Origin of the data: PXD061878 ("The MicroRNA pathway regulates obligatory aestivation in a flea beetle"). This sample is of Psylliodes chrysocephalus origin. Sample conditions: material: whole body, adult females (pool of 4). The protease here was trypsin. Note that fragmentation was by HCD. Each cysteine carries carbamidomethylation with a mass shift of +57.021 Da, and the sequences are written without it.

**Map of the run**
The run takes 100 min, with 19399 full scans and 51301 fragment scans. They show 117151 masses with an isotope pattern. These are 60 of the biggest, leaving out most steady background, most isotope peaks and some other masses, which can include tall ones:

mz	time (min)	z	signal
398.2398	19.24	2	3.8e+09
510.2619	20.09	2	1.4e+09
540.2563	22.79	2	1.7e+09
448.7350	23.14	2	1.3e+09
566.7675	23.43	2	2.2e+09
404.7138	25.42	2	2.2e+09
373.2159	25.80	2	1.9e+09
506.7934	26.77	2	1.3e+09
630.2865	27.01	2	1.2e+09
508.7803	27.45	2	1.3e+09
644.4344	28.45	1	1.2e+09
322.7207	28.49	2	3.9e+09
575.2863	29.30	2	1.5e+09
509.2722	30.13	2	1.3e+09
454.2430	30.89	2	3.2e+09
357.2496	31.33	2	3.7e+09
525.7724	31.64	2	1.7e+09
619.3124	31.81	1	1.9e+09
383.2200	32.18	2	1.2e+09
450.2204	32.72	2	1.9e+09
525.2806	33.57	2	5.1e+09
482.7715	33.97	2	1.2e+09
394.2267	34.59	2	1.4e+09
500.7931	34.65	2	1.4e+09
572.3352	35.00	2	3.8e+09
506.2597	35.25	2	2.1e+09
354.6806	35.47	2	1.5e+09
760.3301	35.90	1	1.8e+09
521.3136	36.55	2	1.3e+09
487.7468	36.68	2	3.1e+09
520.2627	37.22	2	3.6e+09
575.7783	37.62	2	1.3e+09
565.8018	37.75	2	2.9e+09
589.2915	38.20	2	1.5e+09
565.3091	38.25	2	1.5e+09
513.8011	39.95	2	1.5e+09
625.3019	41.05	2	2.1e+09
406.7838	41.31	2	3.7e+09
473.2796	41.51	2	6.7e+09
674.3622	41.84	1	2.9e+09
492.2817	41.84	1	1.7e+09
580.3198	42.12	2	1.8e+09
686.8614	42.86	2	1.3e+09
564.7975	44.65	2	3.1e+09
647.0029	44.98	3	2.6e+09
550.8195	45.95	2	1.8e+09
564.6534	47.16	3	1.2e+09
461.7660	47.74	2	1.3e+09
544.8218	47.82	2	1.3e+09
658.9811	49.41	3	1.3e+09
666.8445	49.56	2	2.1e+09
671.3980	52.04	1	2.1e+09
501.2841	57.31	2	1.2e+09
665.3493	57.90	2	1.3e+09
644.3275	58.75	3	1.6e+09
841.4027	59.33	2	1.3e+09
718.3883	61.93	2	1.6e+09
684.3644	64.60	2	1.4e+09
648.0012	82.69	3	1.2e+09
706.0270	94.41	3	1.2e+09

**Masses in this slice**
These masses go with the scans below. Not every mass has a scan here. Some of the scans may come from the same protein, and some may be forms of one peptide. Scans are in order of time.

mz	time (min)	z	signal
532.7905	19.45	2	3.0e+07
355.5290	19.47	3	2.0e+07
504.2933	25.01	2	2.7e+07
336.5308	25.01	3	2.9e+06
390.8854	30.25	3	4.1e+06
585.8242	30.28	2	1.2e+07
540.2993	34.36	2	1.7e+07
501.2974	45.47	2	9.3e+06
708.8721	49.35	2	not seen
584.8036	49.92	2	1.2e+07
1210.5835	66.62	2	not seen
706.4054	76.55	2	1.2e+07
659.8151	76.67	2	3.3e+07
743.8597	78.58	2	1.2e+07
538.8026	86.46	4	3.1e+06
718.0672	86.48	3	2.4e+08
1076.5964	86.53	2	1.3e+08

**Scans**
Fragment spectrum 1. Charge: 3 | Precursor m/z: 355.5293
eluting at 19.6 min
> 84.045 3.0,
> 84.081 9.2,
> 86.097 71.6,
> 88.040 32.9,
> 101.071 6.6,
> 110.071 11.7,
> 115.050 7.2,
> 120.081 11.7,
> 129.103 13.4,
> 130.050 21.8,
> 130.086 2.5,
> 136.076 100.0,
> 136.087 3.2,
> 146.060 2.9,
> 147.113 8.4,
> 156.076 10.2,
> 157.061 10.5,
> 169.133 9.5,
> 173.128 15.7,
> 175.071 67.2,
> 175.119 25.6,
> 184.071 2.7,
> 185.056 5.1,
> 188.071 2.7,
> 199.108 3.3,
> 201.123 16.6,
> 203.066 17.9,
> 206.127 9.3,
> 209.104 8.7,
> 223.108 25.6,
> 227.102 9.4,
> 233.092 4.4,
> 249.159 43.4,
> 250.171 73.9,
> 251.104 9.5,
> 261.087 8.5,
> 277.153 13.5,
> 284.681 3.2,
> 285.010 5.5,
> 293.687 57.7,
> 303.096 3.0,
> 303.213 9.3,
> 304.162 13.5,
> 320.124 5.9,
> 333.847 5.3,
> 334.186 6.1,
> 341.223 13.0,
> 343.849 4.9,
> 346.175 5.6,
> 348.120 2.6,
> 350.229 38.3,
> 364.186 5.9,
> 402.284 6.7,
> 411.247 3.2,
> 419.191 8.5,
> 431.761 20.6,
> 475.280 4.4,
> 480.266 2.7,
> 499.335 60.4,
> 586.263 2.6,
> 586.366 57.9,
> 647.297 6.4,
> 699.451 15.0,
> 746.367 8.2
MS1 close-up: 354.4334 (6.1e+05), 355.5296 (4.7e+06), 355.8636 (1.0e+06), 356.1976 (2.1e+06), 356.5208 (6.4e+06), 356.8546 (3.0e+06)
Proposed sequence: DSYLSPVKR, probability 0.99
Source protein: Myofilin (PSYICH_LOCUS15409, A0A9P0D7X3)
Assigned peaks: {"84.081": "imm(K-NH3)", "86.097": "imm(L/I)", "88.040": "a1", "136.076": "imm(Y)", "173.128": "int(LS-CO)", "175.071": "a2", "175.119": "y1", "185.056": "b2-H2O", "201.123": "int(LS)", "203.066": "b2", "223.108": "int(SY-CO)", "233.092": "int(SY-H2O)", "249.159": "int(YL-CO)", "250.171": "y4²⁺", "251.104": "int(SY)", "277.153": "int(YL)", "284.681": "y5-H2O²⁺", "293.687": "y5²⁺", "303.213": "y2", "341.223": "y6-H2O²⁺", "346.175": "int(SYL-H2O)", "348.120": "b3-H2O", "350.229": "y6²⁺", "364.186": "int(SYL)", "402.284": "y3", "431.761": "y7²⁺", "475.280": "y8²⁺", "499.335": "y4", "586.366": "y5", "699.451": "y6"}

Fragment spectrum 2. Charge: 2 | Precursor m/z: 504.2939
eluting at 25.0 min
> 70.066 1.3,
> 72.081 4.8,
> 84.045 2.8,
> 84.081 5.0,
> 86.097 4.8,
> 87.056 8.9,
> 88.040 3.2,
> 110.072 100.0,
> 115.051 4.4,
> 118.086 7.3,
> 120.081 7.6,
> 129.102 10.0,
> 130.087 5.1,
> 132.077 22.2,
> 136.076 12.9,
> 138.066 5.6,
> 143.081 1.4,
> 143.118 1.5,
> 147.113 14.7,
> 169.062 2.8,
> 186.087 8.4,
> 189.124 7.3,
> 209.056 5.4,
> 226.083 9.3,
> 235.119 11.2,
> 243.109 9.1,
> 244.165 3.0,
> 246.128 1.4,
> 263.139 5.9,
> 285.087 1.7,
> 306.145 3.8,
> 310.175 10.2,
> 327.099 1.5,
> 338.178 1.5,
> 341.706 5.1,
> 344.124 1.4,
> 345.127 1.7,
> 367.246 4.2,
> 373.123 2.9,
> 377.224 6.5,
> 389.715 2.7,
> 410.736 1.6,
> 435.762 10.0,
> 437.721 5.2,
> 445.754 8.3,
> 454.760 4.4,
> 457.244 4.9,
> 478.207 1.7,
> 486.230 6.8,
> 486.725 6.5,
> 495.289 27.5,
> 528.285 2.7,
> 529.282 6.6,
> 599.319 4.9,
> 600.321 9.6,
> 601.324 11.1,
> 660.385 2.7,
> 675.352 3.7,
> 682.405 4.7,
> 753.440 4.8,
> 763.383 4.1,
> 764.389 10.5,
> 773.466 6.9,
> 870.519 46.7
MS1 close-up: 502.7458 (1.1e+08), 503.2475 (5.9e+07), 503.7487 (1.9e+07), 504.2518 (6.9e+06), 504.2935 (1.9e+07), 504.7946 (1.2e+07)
Proposed sequence: HPIRPFAAV, probability 0.95
Source protein: Myofilin (PSYICH_LOCUS15409, A0A9P0D7X3)
Assigned peaks: {"70.066": "imm(P)", "72.081": "imm(V)", "86.097": "imm(L/I)", "110.072": "imm(H)", "118.086": "y1", "120.081": "imm(F)", "143.081": "int(AA)", "189.124": "y2", "235.119": "b2", "367.246": "int(PIR)", "435.762": "y8²⁺", "445.754": "b8²⁺", "495.289": "precursor-H2O²⁺", "660.385": "y6", "682.405": "int(PIRPFA)", "773.466": "y7", "870.519": "y8"}

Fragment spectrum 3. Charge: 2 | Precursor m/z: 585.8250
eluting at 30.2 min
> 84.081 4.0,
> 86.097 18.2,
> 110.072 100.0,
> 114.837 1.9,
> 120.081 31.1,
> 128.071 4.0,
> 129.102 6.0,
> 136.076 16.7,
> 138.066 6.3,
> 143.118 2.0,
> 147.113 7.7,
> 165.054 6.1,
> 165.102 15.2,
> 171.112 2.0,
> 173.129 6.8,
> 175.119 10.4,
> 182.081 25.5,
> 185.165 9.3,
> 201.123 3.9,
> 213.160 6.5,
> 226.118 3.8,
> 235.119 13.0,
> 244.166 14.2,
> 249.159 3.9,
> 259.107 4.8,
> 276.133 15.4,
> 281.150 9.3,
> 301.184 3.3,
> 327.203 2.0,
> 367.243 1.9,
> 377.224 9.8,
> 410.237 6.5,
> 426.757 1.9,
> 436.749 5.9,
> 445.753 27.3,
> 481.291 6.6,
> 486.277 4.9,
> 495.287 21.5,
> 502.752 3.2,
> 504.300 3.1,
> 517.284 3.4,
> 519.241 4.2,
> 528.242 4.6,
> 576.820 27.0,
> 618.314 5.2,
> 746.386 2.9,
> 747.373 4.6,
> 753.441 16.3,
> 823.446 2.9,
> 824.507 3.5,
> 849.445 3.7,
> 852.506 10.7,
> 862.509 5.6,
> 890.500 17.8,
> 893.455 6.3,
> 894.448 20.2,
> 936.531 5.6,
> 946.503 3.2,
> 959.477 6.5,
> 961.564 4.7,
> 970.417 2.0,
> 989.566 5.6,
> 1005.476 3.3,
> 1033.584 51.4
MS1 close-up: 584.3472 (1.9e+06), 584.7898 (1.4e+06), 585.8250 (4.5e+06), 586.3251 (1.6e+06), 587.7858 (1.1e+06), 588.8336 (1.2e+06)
Relative to scan 2, the neutral mass is about 163.06 Da heavier. Shared peaks include that scan's b2 and b8²⁺. Shifted by that mass: scan 2's y1 to 281.150 (y2 here), y6 to 823.446 (y7 here), y7 to 936.531 (y8 here), y8 to 1033.584 (y9 here).
Proposed sequence: HPIRPFAAVY, probability 0.99
Source protein: Myofilin (PSYICH_LOCUS15409, A0A9P0D7X3)
Assigned peaks: {"86.097": "imm(L/I)", "110.072": "imm(H)", "120.081": "imm(F)", "136.076": "imm(Y)", "143.118": "int(AV-CO)", "171.112": "int(AV)", "182.081": "y1", "235.119": "b2", "281.150": "y2", "301.184": "b5²⁺", "367.243": "int(PIR)", "410.237": "b7²⁺", "436.749": "b8-H2O²⁺", "445.753": "b8²⁺", "486.277": "b9-H2O²⁺", "495.287": "b9²⁺", "504.300": "b4", "576.820": "precursor-H2O²⁺", "823.446": "y7", "862.509": "a8", "890.500": "b8", "936.531": "y8", "989.566": "b9", "1033.584": "y9"}

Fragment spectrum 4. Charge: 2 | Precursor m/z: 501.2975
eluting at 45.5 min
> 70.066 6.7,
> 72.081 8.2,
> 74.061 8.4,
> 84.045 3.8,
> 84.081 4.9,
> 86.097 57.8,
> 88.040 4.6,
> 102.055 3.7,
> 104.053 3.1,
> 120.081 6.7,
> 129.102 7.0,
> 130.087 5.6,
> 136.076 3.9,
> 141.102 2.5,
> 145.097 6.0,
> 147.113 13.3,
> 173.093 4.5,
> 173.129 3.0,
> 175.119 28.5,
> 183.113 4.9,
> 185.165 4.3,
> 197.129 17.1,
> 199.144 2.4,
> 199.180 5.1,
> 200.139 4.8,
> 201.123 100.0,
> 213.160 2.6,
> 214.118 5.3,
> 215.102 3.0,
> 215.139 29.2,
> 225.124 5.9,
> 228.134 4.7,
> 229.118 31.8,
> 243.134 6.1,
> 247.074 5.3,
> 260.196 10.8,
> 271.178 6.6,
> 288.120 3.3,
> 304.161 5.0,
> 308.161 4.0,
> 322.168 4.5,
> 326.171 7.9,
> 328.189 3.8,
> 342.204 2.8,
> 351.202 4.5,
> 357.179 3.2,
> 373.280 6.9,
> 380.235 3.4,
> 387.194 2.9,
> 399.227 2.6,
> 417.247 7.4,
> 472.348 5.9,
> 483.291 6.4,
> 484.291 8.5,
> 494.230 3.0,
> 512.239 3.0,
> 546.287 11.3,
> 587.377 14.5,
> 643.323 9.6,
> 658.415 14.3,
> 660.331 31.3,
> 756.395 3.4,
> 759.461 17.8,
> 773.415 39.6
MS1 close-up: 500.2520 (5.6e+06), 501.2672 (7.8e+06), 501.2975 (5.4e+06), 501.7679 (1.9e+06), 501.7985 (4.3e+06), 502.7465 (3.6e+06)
Proposed sequence: ELTADVLLK, probability 0.99
Source protein: Firefly luciferase (PSYICH_LOCUS1123, A0A9P0G7H3)
Assigned peaks: {"72.081": "imm(V)", "74.061": "imm(T)", "84.045": "imm(E-H2O)", "84.081": "imm(K-NH3)", "86.097": "imm(L/I)", "88.040": "imm(D)", "102.055": "a1", "129.102": "y1-H2O", "130.087": "y1-NH3", "147.113": "y1", "215.139": "a2", "225.124": "b2-H2O", "243.134": "b2", "260.196": "y2", "288.120": "int(TAD)", "326.171": "b3-H2O", "328.189": "int(DVL)", "373.280": "y3", "380.235": "y7²⁺", "399.227": "int(ADVL)", "472.348": "y4", "512.239": "b5-H2O", "587.377": "y5", "658.415": "y6", "759.461": "y7"}

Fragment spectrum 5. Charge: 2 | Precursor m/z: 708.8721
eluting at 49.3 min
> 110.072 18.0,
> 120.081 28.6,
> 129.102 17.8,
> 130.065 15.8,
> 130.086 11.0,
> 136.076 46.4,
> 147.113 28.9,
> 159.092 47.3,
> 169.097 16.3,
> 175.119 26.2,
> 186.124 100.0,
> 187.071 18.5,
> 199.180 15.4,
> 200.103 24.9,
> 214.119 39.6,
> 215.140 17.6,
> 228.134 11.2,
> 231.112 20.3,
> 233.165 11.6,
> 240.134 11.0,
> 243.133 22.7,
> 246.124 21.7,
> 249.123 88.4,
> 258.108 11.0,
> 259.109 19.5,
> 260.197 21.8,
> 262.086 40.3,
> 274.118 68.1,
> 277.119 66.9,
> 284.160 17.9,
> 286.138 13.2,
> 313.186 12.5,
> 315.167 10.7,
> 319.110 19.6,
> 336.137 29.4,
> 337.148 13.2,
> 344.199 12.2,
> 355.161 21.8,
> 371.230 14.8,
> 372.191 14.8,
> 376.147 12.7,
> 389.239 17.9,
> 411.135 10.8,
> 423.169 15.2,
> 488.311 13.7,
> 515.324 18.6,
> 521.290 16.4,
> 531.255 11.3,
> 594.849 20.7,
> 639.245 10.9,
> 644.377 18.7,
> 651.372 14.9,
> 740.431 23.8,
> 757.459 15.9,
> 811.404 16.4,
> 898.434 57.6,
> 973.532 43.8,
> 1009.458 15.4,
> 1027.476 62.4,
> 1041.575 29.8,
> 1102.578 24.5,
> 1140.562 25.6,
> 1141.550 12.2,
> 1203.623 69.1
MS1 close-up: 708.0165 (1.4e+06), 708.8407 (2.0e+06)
Proposed sequence: NVTESEIEQLVR, probability 0.99
Source protein: Firefly luciferase (PSYICH_LOCUS1123, A0A9P0G7H3)
Assigned peaks: {"175.119": "y1", "186.124": "a2", "214.119": "b2", "315.167": "b3", "644.377": "y5", "740.431": "y6-NH3", "757.459": "y6", "973.532": "y8", "1102.578": "y9", "1203.623": "y10"}
Looks chimeric with: EFIESCYVELK, charge 2, m/z 708.84; its peaks: y1 147.113, y2 260.197, b2 277.119, y3 389.239, y4 488.311, y5 651.372, y6 811.404, y7 898.434, y8 1027.476, y9 1140.562

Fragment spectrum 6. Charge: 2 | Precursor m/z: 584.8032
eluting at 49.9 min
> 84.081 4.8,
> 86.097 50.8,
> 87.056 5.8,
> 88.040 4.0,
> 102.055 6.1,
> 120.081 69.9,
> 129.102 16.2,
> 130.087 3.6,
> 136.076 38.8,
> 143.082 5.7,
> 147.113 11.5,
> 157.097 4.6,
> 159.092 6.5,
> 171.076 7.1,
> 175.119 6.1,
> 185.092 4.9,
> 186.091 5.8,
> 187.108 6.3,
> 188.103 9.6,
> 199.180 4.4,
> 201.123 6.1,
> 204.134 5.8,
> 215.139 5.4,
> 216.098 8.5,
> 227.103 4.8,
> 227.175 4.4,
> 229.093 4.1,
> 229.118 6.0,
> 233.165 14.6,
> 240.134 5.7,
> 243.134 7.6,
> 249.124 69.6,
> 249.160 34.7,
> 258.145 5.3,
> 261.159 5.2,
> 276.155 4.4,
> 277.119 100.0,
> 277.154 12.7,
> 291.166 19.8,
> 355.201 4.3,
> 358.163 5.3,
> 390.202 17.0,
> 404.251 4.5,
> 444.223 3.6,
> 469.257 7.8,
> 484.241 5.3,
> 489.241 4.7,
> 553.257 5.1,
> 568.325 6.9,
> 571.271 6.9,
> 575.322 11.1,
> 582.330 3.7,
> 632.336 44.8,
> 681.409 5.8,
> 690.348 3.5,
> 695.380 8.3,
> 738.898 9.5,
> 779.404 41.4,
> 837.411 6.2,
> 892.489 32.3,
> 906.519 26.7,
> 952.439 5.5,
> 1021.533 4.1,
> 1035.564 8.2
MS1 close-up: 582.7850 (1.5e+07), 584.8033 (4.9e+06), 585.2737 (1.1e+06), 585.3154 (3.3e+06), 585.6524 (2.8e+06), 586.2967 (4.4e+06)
Proposed sequence: FELFGGNISGK, probability 0.99
Source protein: Activator of Hsp90 ATPase AHSA1-like N-terminal domain-containing protein (PSYICH_LOCUS10457, A0A9P0D0A2)
Assigned peaks: {"84.081": "imm(K-NH3)", "86.097": "imm(L/I)", "87.056": "imm(N)", "102.055": "imm(E)", "120.081": "imm(F)", "129.102": "y1-H2O", "130.087": "y1-NH3", "147.113": "y1", "187.108": "y2-NH3", "201.123": "int(IS)", "204.134": "y2", "215.139": "int(EL-CO)", "229.093": "int(GGN)", "233.165": "int(LF-CO)", "240.134": "int(ISG-H2O)", "243.134": "int(EL)", "249.124": "a2", "258.145": "int(ISG)", "261.159": "int(LF)", "277.119": "b2", "291.166": "y3", "390.202": "b3", "404.251": "y4", "632.336": "y7", "779.404": "y8", "892.489": "y9", "1021.533": "y10"}
Looks chimeric with: LYSPEKEPQLVFFR, charge 3, m/z 584.98; its peaks: y1 175.119, b2 277.154, y3 469.257, y4 568.325, y5 681.409, y7 906.519, y8 1035.564

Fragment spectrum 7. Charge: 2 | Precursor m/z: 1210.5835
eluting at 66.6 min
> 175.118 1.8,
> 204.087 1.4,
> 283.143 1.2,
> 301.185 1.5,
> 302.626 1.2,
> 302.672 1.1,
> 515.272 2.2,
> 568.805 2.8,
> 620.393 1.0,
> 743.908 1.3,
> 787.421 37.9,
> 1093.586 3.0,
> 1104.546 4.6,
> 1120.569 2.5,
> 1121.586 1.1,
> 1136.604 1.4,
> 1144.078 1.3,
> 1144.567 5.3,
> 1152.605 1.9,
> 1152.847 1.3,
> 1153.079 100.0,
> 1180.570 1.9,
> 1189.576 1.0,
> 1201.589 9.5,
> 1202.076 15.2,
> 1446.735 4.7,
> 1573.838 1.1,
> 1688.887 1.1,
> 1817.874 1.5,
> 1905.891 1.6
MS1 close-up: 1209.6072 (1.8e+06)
Proposed sequence: DPFWWDSPLRPASVHNPWGR, probability 0.90
Source protein: Myofilin (PSYICH_LOCUS15409, A0A9P0D7X3)
Assigned peaks: {"175.118": "y1", "515.272": "y4", "743.908": "y13²⁺", "787.421": "y14²⁺", "1104.546": "y18²⁺", "1120.569": "y10", "1144.078": "y19-H2O²⁺", "1144.567": "y19-NH3²⁺", "1153.079": "y19²⁺", "1201.589": "precursor-H2O²⁺", "1202.076": "precursor-NH3²⁺", "1573.838": "y14", "1688.887": "y15", "1905.891": "b16"}

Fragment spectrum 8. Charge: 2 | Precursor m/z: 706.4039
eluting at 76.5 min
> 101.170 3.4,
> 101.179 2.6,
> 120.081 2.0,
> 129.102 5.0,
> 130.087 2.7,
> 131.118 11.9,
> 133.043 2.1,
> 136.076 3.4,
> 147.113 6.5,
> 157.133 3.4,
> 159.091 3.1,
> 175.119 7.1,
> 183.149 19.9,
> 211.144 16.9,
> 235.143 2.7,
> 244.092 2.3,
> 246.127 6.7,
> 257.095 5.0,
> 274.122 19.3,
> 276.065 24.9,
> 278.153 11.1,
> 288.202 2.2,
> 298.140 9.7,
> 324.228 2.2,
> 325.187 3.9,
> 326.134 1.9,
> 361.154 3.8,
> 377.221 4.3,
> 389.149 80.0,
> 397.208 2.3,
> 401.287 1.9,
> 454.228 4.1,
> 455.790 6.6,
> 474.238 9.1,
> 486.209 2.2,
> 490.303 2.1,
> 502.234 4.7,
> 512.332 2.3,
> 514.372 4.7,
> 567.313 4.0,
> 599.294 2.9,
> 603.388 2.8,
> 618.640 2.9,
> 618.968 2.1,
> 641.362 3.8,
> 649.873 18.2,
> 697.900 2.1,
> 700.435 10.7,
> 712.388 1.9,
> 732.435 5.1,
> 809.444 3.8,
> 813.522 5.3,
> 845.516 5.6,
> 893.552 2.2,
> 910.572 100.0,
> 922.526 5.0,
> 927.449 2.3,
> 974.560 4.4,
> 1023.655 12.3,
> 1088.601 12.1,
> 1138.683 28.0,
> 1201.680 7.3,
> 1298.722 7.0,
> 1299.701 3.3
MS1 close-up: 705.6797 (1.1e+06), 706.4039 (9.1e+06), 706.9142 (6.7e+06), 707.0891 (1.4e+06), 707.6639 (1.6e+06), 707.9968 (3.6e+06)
Proposed sequence: ICDLPLGELLLR, probability 0.99
Source protein: Firefly luciferase (PSYICH_LOCUS1123, A0A9P0G7H3)
Assigned peaks: {"133.043": "imm(C(cam))", "175.119": "y1", "246.127": "a2", "274.122": "b2", "276.065": "int(CD)", "288.202": "y2", "361.154": "a3", "389.149": "b3", "397.208": "int(PLGE)", "401.287": "y3", "455.790": "y8²⁺", "474.238": "a4", "502.234": "b4", "512.332": "y9²⁺", "514.372": "y4", "700.435": "y6", "813.522": "y7", "893.552": "y8-NH3", "910.572": "y8", "1023.655": "y9", "1138.683": "y10", "1298.722": "y11"}
Looks chimeric with: LPLNEIELLVMK, charge 2, m/z 706.42; its peaks: y1 147.113, b2 211.144, y2 278.153, b3 324.228, y3 377.221, y4 490.303, b5 567.313, y5 603.388, y6 732.435, b7 809.444, y7 845.516, b8 922.526, y8 974.560, y9 1088.601, y10 1201.680

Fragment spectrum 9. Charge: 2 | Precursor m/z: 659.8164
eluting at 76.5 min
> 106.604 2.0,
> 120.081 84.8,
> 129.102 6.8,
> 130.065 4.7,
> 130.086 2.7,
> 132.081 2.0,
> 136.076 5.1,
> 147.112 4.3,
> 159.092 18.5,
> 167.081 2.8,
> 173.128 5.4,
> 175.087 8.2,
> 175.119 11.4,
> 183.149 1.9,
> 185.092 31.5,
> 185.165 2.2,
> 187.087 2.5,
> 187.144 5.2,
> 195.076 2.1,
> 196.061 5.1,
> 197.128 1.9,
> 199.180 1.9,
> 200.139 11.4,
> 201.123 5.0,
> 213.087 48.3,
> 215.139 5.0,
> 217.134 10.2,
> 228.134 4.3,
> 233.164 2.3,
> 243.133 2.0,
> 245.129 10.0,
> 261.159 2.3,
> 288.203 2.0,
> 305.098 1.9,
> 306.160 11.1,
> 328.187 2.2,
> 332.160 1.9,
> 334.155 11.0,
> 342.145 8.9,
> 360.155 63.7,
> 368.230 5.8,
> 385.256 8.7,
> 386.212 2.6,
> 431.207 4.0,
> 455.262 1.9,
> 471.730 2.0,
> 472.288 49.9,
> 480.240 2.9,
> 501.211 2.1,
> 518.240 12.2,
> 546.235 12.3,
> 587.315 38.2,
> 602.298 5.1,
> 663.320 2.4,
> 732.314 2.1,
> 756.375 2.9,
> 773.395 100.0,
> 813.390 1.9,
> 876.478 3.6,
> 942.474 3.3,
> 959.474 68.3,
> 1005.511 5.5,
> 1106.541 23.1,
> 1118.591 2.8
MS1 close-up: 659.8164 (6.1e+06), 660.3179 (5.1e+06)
Proposed sequence: DPFWWDSPLR, probability 0.99
Source protein: Myofilin (PSYICH_LOCUS15409, A0A9P0D7X3)
Assigned peaks: {"120.081": "imm(F)", "159.092": "imm(W)", "175.119": "y1", "185.092": "a2", "195.076": "b2-H2O", "213.087": "b2", "217.134": "int(PF-CO)", "245.129": "int(PF)", "288.203": "y2", "306.160": "int(FW-CO)", "332.160": "a3", "334.155": "int(FW)", "342.145": "b3-H2O", "360.155": "b3", "368.230": "y3-NH3", "385.256": "y3", "431.207": "int(PFW)", "455.262": "y4-NH3", "471.730": "y7-NH3²⁺", "472.288": "y4", "480.240": "y7²⁺", "518.240": "a4", "546.235": "b4", "587.315": "y5", "602.298": "y9²⁺", "732.314": "b5", "773.395": "y6", "959.474": "y7", "1106.541": "y8"}

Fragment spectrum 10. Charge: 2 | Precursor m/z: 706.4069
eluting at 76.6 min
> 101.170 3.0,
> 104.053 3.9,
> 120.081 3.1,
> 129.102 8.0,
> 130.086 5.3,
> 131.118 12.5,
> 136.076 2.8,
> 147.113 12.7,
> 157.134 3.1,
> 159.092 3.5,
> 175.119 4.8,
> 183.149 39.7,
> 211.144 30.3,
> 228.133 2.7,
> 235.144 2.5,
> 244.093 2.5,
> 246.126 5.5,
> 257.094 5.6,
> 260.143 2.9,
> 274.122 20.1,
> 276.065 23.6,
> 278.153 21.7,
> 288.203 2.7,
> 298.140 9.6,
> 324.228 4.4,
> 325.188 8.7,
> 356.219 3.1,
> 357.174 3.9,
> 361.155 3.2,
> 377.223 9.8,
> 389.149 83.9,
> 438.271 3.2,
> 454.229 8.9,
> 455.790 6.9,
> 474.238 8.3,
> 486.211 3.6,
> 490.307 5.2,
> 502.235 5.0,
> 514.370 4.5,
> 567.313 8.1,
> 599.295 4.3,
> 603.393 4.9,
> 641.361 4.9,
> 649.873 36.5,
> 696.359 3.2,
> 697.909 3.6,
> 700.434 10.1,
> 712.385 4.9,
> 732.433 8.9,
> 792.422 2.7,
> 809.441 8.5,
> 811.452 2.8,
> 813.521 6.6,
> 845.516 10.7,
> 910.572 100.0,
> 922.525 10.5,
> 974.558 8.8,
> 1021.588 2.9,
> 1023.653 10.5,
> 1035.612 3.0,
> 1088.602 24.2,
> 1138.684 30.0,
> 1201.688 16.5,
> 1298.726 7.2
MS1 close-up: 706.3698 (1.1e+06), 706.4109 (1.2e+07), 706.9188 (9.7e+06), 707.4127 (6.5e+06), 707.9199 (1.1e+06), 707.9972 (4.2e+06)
The same precursor as scan 8 and at about the same time. The peaks in common include that scan's y4, y6, y7, y8, y8²⁺, y9, y10 and y11.
Proposed sequence: ICDLPLGELLLR, probability 0.90
Source protein: Firefly luciferase (PSYICH_LOCUS1123, A0A9P0G7H3)
Assigned peaks: {"175.119": "y1", "246.126": "a2", "274.122": "b2", "276.065": "int(CD)", "288.203": "y2", "356.219": "int(ELL)", "361.155": "a3", "389.149": "b3", "455.790": "y8²⁺", "474.238": "a4", "502.235": "b4", "514.370": "y4", "700.434": "y6", "813.521": "y7", "910.572": "y8", "1023.653": "y9", "1138.684": "y10", "1298.726": "y11"}
Looks chimeric with: LPLNEIELLVMK, charge 2, m/z 706.42; its peaks: y1 147.113, b2 211.144, y2 278.153, b3 324.228, y3 377.223, b4 438.271, y4 490.307, b5 567.313, y5 603.393, y6 732.433, b7 809.441, y7 845.516, b8 922.525, y8 974.558, b9 1035.612, y9 1088.602, y10 1201.688

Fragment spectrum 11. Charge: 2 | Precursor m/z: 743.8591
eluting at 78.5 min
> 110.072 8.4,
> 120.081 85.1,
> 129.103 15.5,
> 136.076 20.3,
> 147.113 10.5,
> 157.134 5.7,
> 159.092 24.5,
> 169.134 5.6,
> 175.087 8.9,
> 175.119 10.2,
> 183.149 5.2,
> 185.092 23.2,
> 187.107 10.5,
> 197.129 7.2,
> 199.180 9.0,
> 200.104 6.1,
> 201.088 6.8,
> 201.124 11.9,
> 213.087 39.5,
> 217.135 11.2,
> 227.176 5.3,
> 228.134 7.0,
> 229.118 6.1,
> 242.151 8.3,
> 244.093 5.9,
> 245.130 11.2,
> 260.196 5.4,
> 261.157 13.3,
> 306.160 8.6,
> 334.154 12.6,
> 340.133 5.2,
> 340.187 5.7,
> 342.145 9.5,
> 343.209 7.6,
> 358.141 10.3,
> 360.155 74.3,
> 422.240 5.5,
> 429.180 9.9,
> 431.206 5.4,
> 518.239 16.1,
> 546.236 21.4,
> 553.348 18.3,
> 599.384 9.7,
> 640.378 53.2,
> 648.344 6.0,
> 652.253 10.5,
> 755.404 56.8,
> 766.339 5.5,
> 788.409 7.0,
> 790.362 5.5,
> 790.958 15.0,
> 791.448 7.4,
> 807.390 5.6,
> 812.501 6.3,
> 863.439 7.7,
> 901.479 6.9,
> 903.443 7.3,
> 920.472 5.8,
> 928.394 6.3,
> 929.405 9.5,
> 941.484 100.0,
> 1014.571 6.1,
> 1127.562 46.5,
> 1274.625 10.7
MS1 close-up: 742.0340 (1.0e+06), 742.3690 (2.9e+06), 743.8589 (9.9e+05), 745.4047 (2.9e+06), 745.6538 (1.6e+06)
Relative to scan 9, this peptide measures about 168.09 Da heavier. The peaks in common include that scan's b2, b3 and b4. Moved by the same mass: that scan's y1 to 343.209 (y3 here), y3 to 553.348 (y5 here), y4 to 640.378 (y6 here), y5 to 755.404 (y7 here), y6 to 941.484 (y8 here).
Proposed sequence: DPFWWDSPLRPA, probability 0.99
Source protein: Myofilin (PSYICH_LOCUS15409, A0A9P0D7X3)
Assigned peaks: {"120.081": "imm(F)", "159.092": "imm(W)", "185.092": "a2", "187.107": "y2", "213.087": "b2", "217.135": "int(PF-CO)", "245.130": "int(PF)", "306.160": "int(FW-CO)", "334.154": "int(FW)", "342.145": "b3-H2O", "343.209": "y3", "360.155": "b3", "431.206": "int(PFW)", "518.239": "a4", "546.236": "b4", "553.348": "y5", "640.378": "y6", "755.404": "y7", "941.484": "y8", "1127.562": "y9", "1274.625": "y10"}

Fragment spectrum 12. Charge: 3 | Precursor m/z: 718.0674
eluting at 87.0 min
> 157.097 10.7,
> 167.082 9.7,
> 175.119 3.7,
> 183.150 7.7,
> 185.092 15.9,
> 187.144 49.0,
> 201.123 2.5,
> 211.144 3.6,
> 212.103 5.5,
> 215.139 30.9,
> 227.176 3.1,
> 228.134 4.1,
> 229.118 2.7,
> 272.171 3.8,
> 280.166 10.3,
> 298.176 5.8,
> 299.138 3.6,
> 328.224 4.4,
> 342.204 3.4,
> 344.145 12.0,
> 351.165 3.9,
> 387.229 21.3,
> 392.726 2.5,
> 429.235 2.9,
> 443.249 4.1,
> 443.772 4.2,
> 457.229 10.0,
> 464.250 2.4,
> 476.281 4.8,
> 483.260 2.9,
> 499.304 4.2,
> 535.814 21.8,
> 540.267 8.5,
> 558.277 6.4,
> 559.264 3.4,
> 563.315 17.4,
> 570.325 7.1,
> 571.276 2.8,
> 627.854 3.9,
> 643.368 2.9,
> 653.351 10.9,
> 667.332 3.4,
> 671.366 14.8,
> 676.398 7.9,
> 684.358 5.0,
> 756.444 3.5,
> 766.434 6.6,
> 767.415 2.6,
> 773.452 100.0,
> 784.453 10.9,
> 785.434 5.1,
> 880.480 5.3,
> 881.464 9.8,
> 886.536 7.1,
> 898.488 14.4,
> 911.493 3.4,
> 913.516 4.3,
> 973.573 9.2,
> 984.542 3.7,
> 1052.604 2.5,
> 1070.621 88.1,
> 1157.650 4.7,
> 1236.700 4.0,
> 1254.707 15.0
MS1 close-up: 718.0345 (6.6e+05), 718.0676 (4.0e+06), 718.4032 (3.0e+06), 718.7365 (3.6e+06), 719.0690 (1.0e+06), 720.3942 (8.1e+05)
Proposed sequence: TLLDDLLNPSPSLPLSSITR, probability 0.99
Source protein: Myofilin (PSYICH_LOCUS15409, A0A9P0D7X3)
Assigned peaks: {"157.097": "int(PS-CO)", "167.082": "int(PS-H2O)", "175.119": "y1", "183.150": "int(LP-CO)", "185.092": "int(PS)", "187.144": "a2", "201.123": "int(SL)", "211.144": "int(LP)", "212.103": "int(NP)", "215.139": "b2", "227.176": "int(LL)", "228.134": "int(LN)", "229.118": "int(LD)", "280.166": "int(PSL-H2O)", "298.176": "int(PSL)", "299.138": "int(NPS)", "328.224": "b3", "342.204": "int(LLD)", "344.145": "int(LDD)", "387.229": "y7²⁺", "443.249": "b4", "443.772": "y8²⁺", "457.229": "int(LLDD)", "476.281": "y4", "535.814": "y10²⁺", "540.267": "b5-H2O", "558.277": "b5", "563.315": "y5", "570.325": "y11-H2O²⁺", "627.854": "y12²⁺", "643.368": "a6", "653.351": "b6-H2O", "671.366": "b6", "676.398": "y6", "766.434": "b7-H2O", "773.452": "y7", "784.453": "b7", "880.480": "b8-H2O", "881.464": "b8-NH3", "886.536": "y8", "898.488": "b8", "973.573": "y9", "1052.604": "y10-H2O", "1070.621": "y10", "1157.650": "y11", "1236.700": "y12-H2O", "1254.707": "y12"}

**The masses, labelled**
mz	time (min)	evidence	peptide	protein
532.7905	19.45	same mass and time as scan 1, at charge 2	DSYLSPVKR	Myofilin (A0A9P0D7X3)
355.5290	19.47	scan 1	DSYLSPVKR	Myofilin (A0A9P0D7X3)
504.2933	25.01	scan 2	HPIRPFAAV	Myofilin (A0A9P0D7X3)
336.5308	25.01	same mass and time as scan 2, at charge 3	HPIRPFAAV	Myofilin (A0A9P0D7X3)
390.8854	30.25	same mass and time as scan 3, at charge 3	HPIRPFAAVY	Myofilin (A0A9P0D7X3)
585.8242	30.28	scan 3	HPIRPFAAVY	Myofilin (A0A9P0D7X3)
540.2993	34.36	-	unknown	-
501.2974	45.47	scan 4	ELTADVLLK	Firefly luciferase (A0A9P0G7H3)
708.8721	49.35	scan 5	NVTESEIEQLVR	Firefly luciferase (A0A9P0G7H3)
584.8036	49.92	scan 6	FELFGGNISGK	Activator of Hsp90 ATPase AHSA1-like N-terminal domain-containing protein (A0A9P0D0A2)
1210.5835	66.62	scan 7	DPFWWDSPLRPASVHNPWGR	Myofilin (A0A9P0D7X3)
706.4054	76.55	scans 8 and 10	ICDLPLGELLLR	Firefly luciferase (A0A9P0G7H3)
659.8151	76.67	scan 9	DPFWWDSPLR	Myofilin (A0A9P0D7X3)
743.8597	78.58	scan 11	DPFWWDSPLRPA	Myofilin (A0A9P0D7X3)
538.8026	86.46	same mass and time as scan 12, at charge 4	TLLDDLLNPSPSLPLSSITR	Myofilin (A0A9P0D7X3)
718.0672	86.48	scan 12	TLLDDLLNPSPSLPLSSITR	Myofilin (A0A9P0D7X3)
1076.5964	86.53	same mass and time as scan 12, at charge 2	TLLDDLLNPSPSLPLSSITR	Myofilin (A0A9P0D7X3)

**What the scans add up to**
- Scans 1, 2, 3, 7, 9, 11 and 12: 7 peptides of Myofilin (PSYICH_LOCUS15409, A0A9P0D7X3). These scans cover residues 243-282, 289-297 and 304-313 of its 313 residues.
- Scans 4, 5, 8 and 10: 3 peptides of Firefly luciferase (PSYICH_LOCUS1123, A0A9P0G7H3). These scans cover residues 17-28, 47-55 and 490-501 of its 544 residues.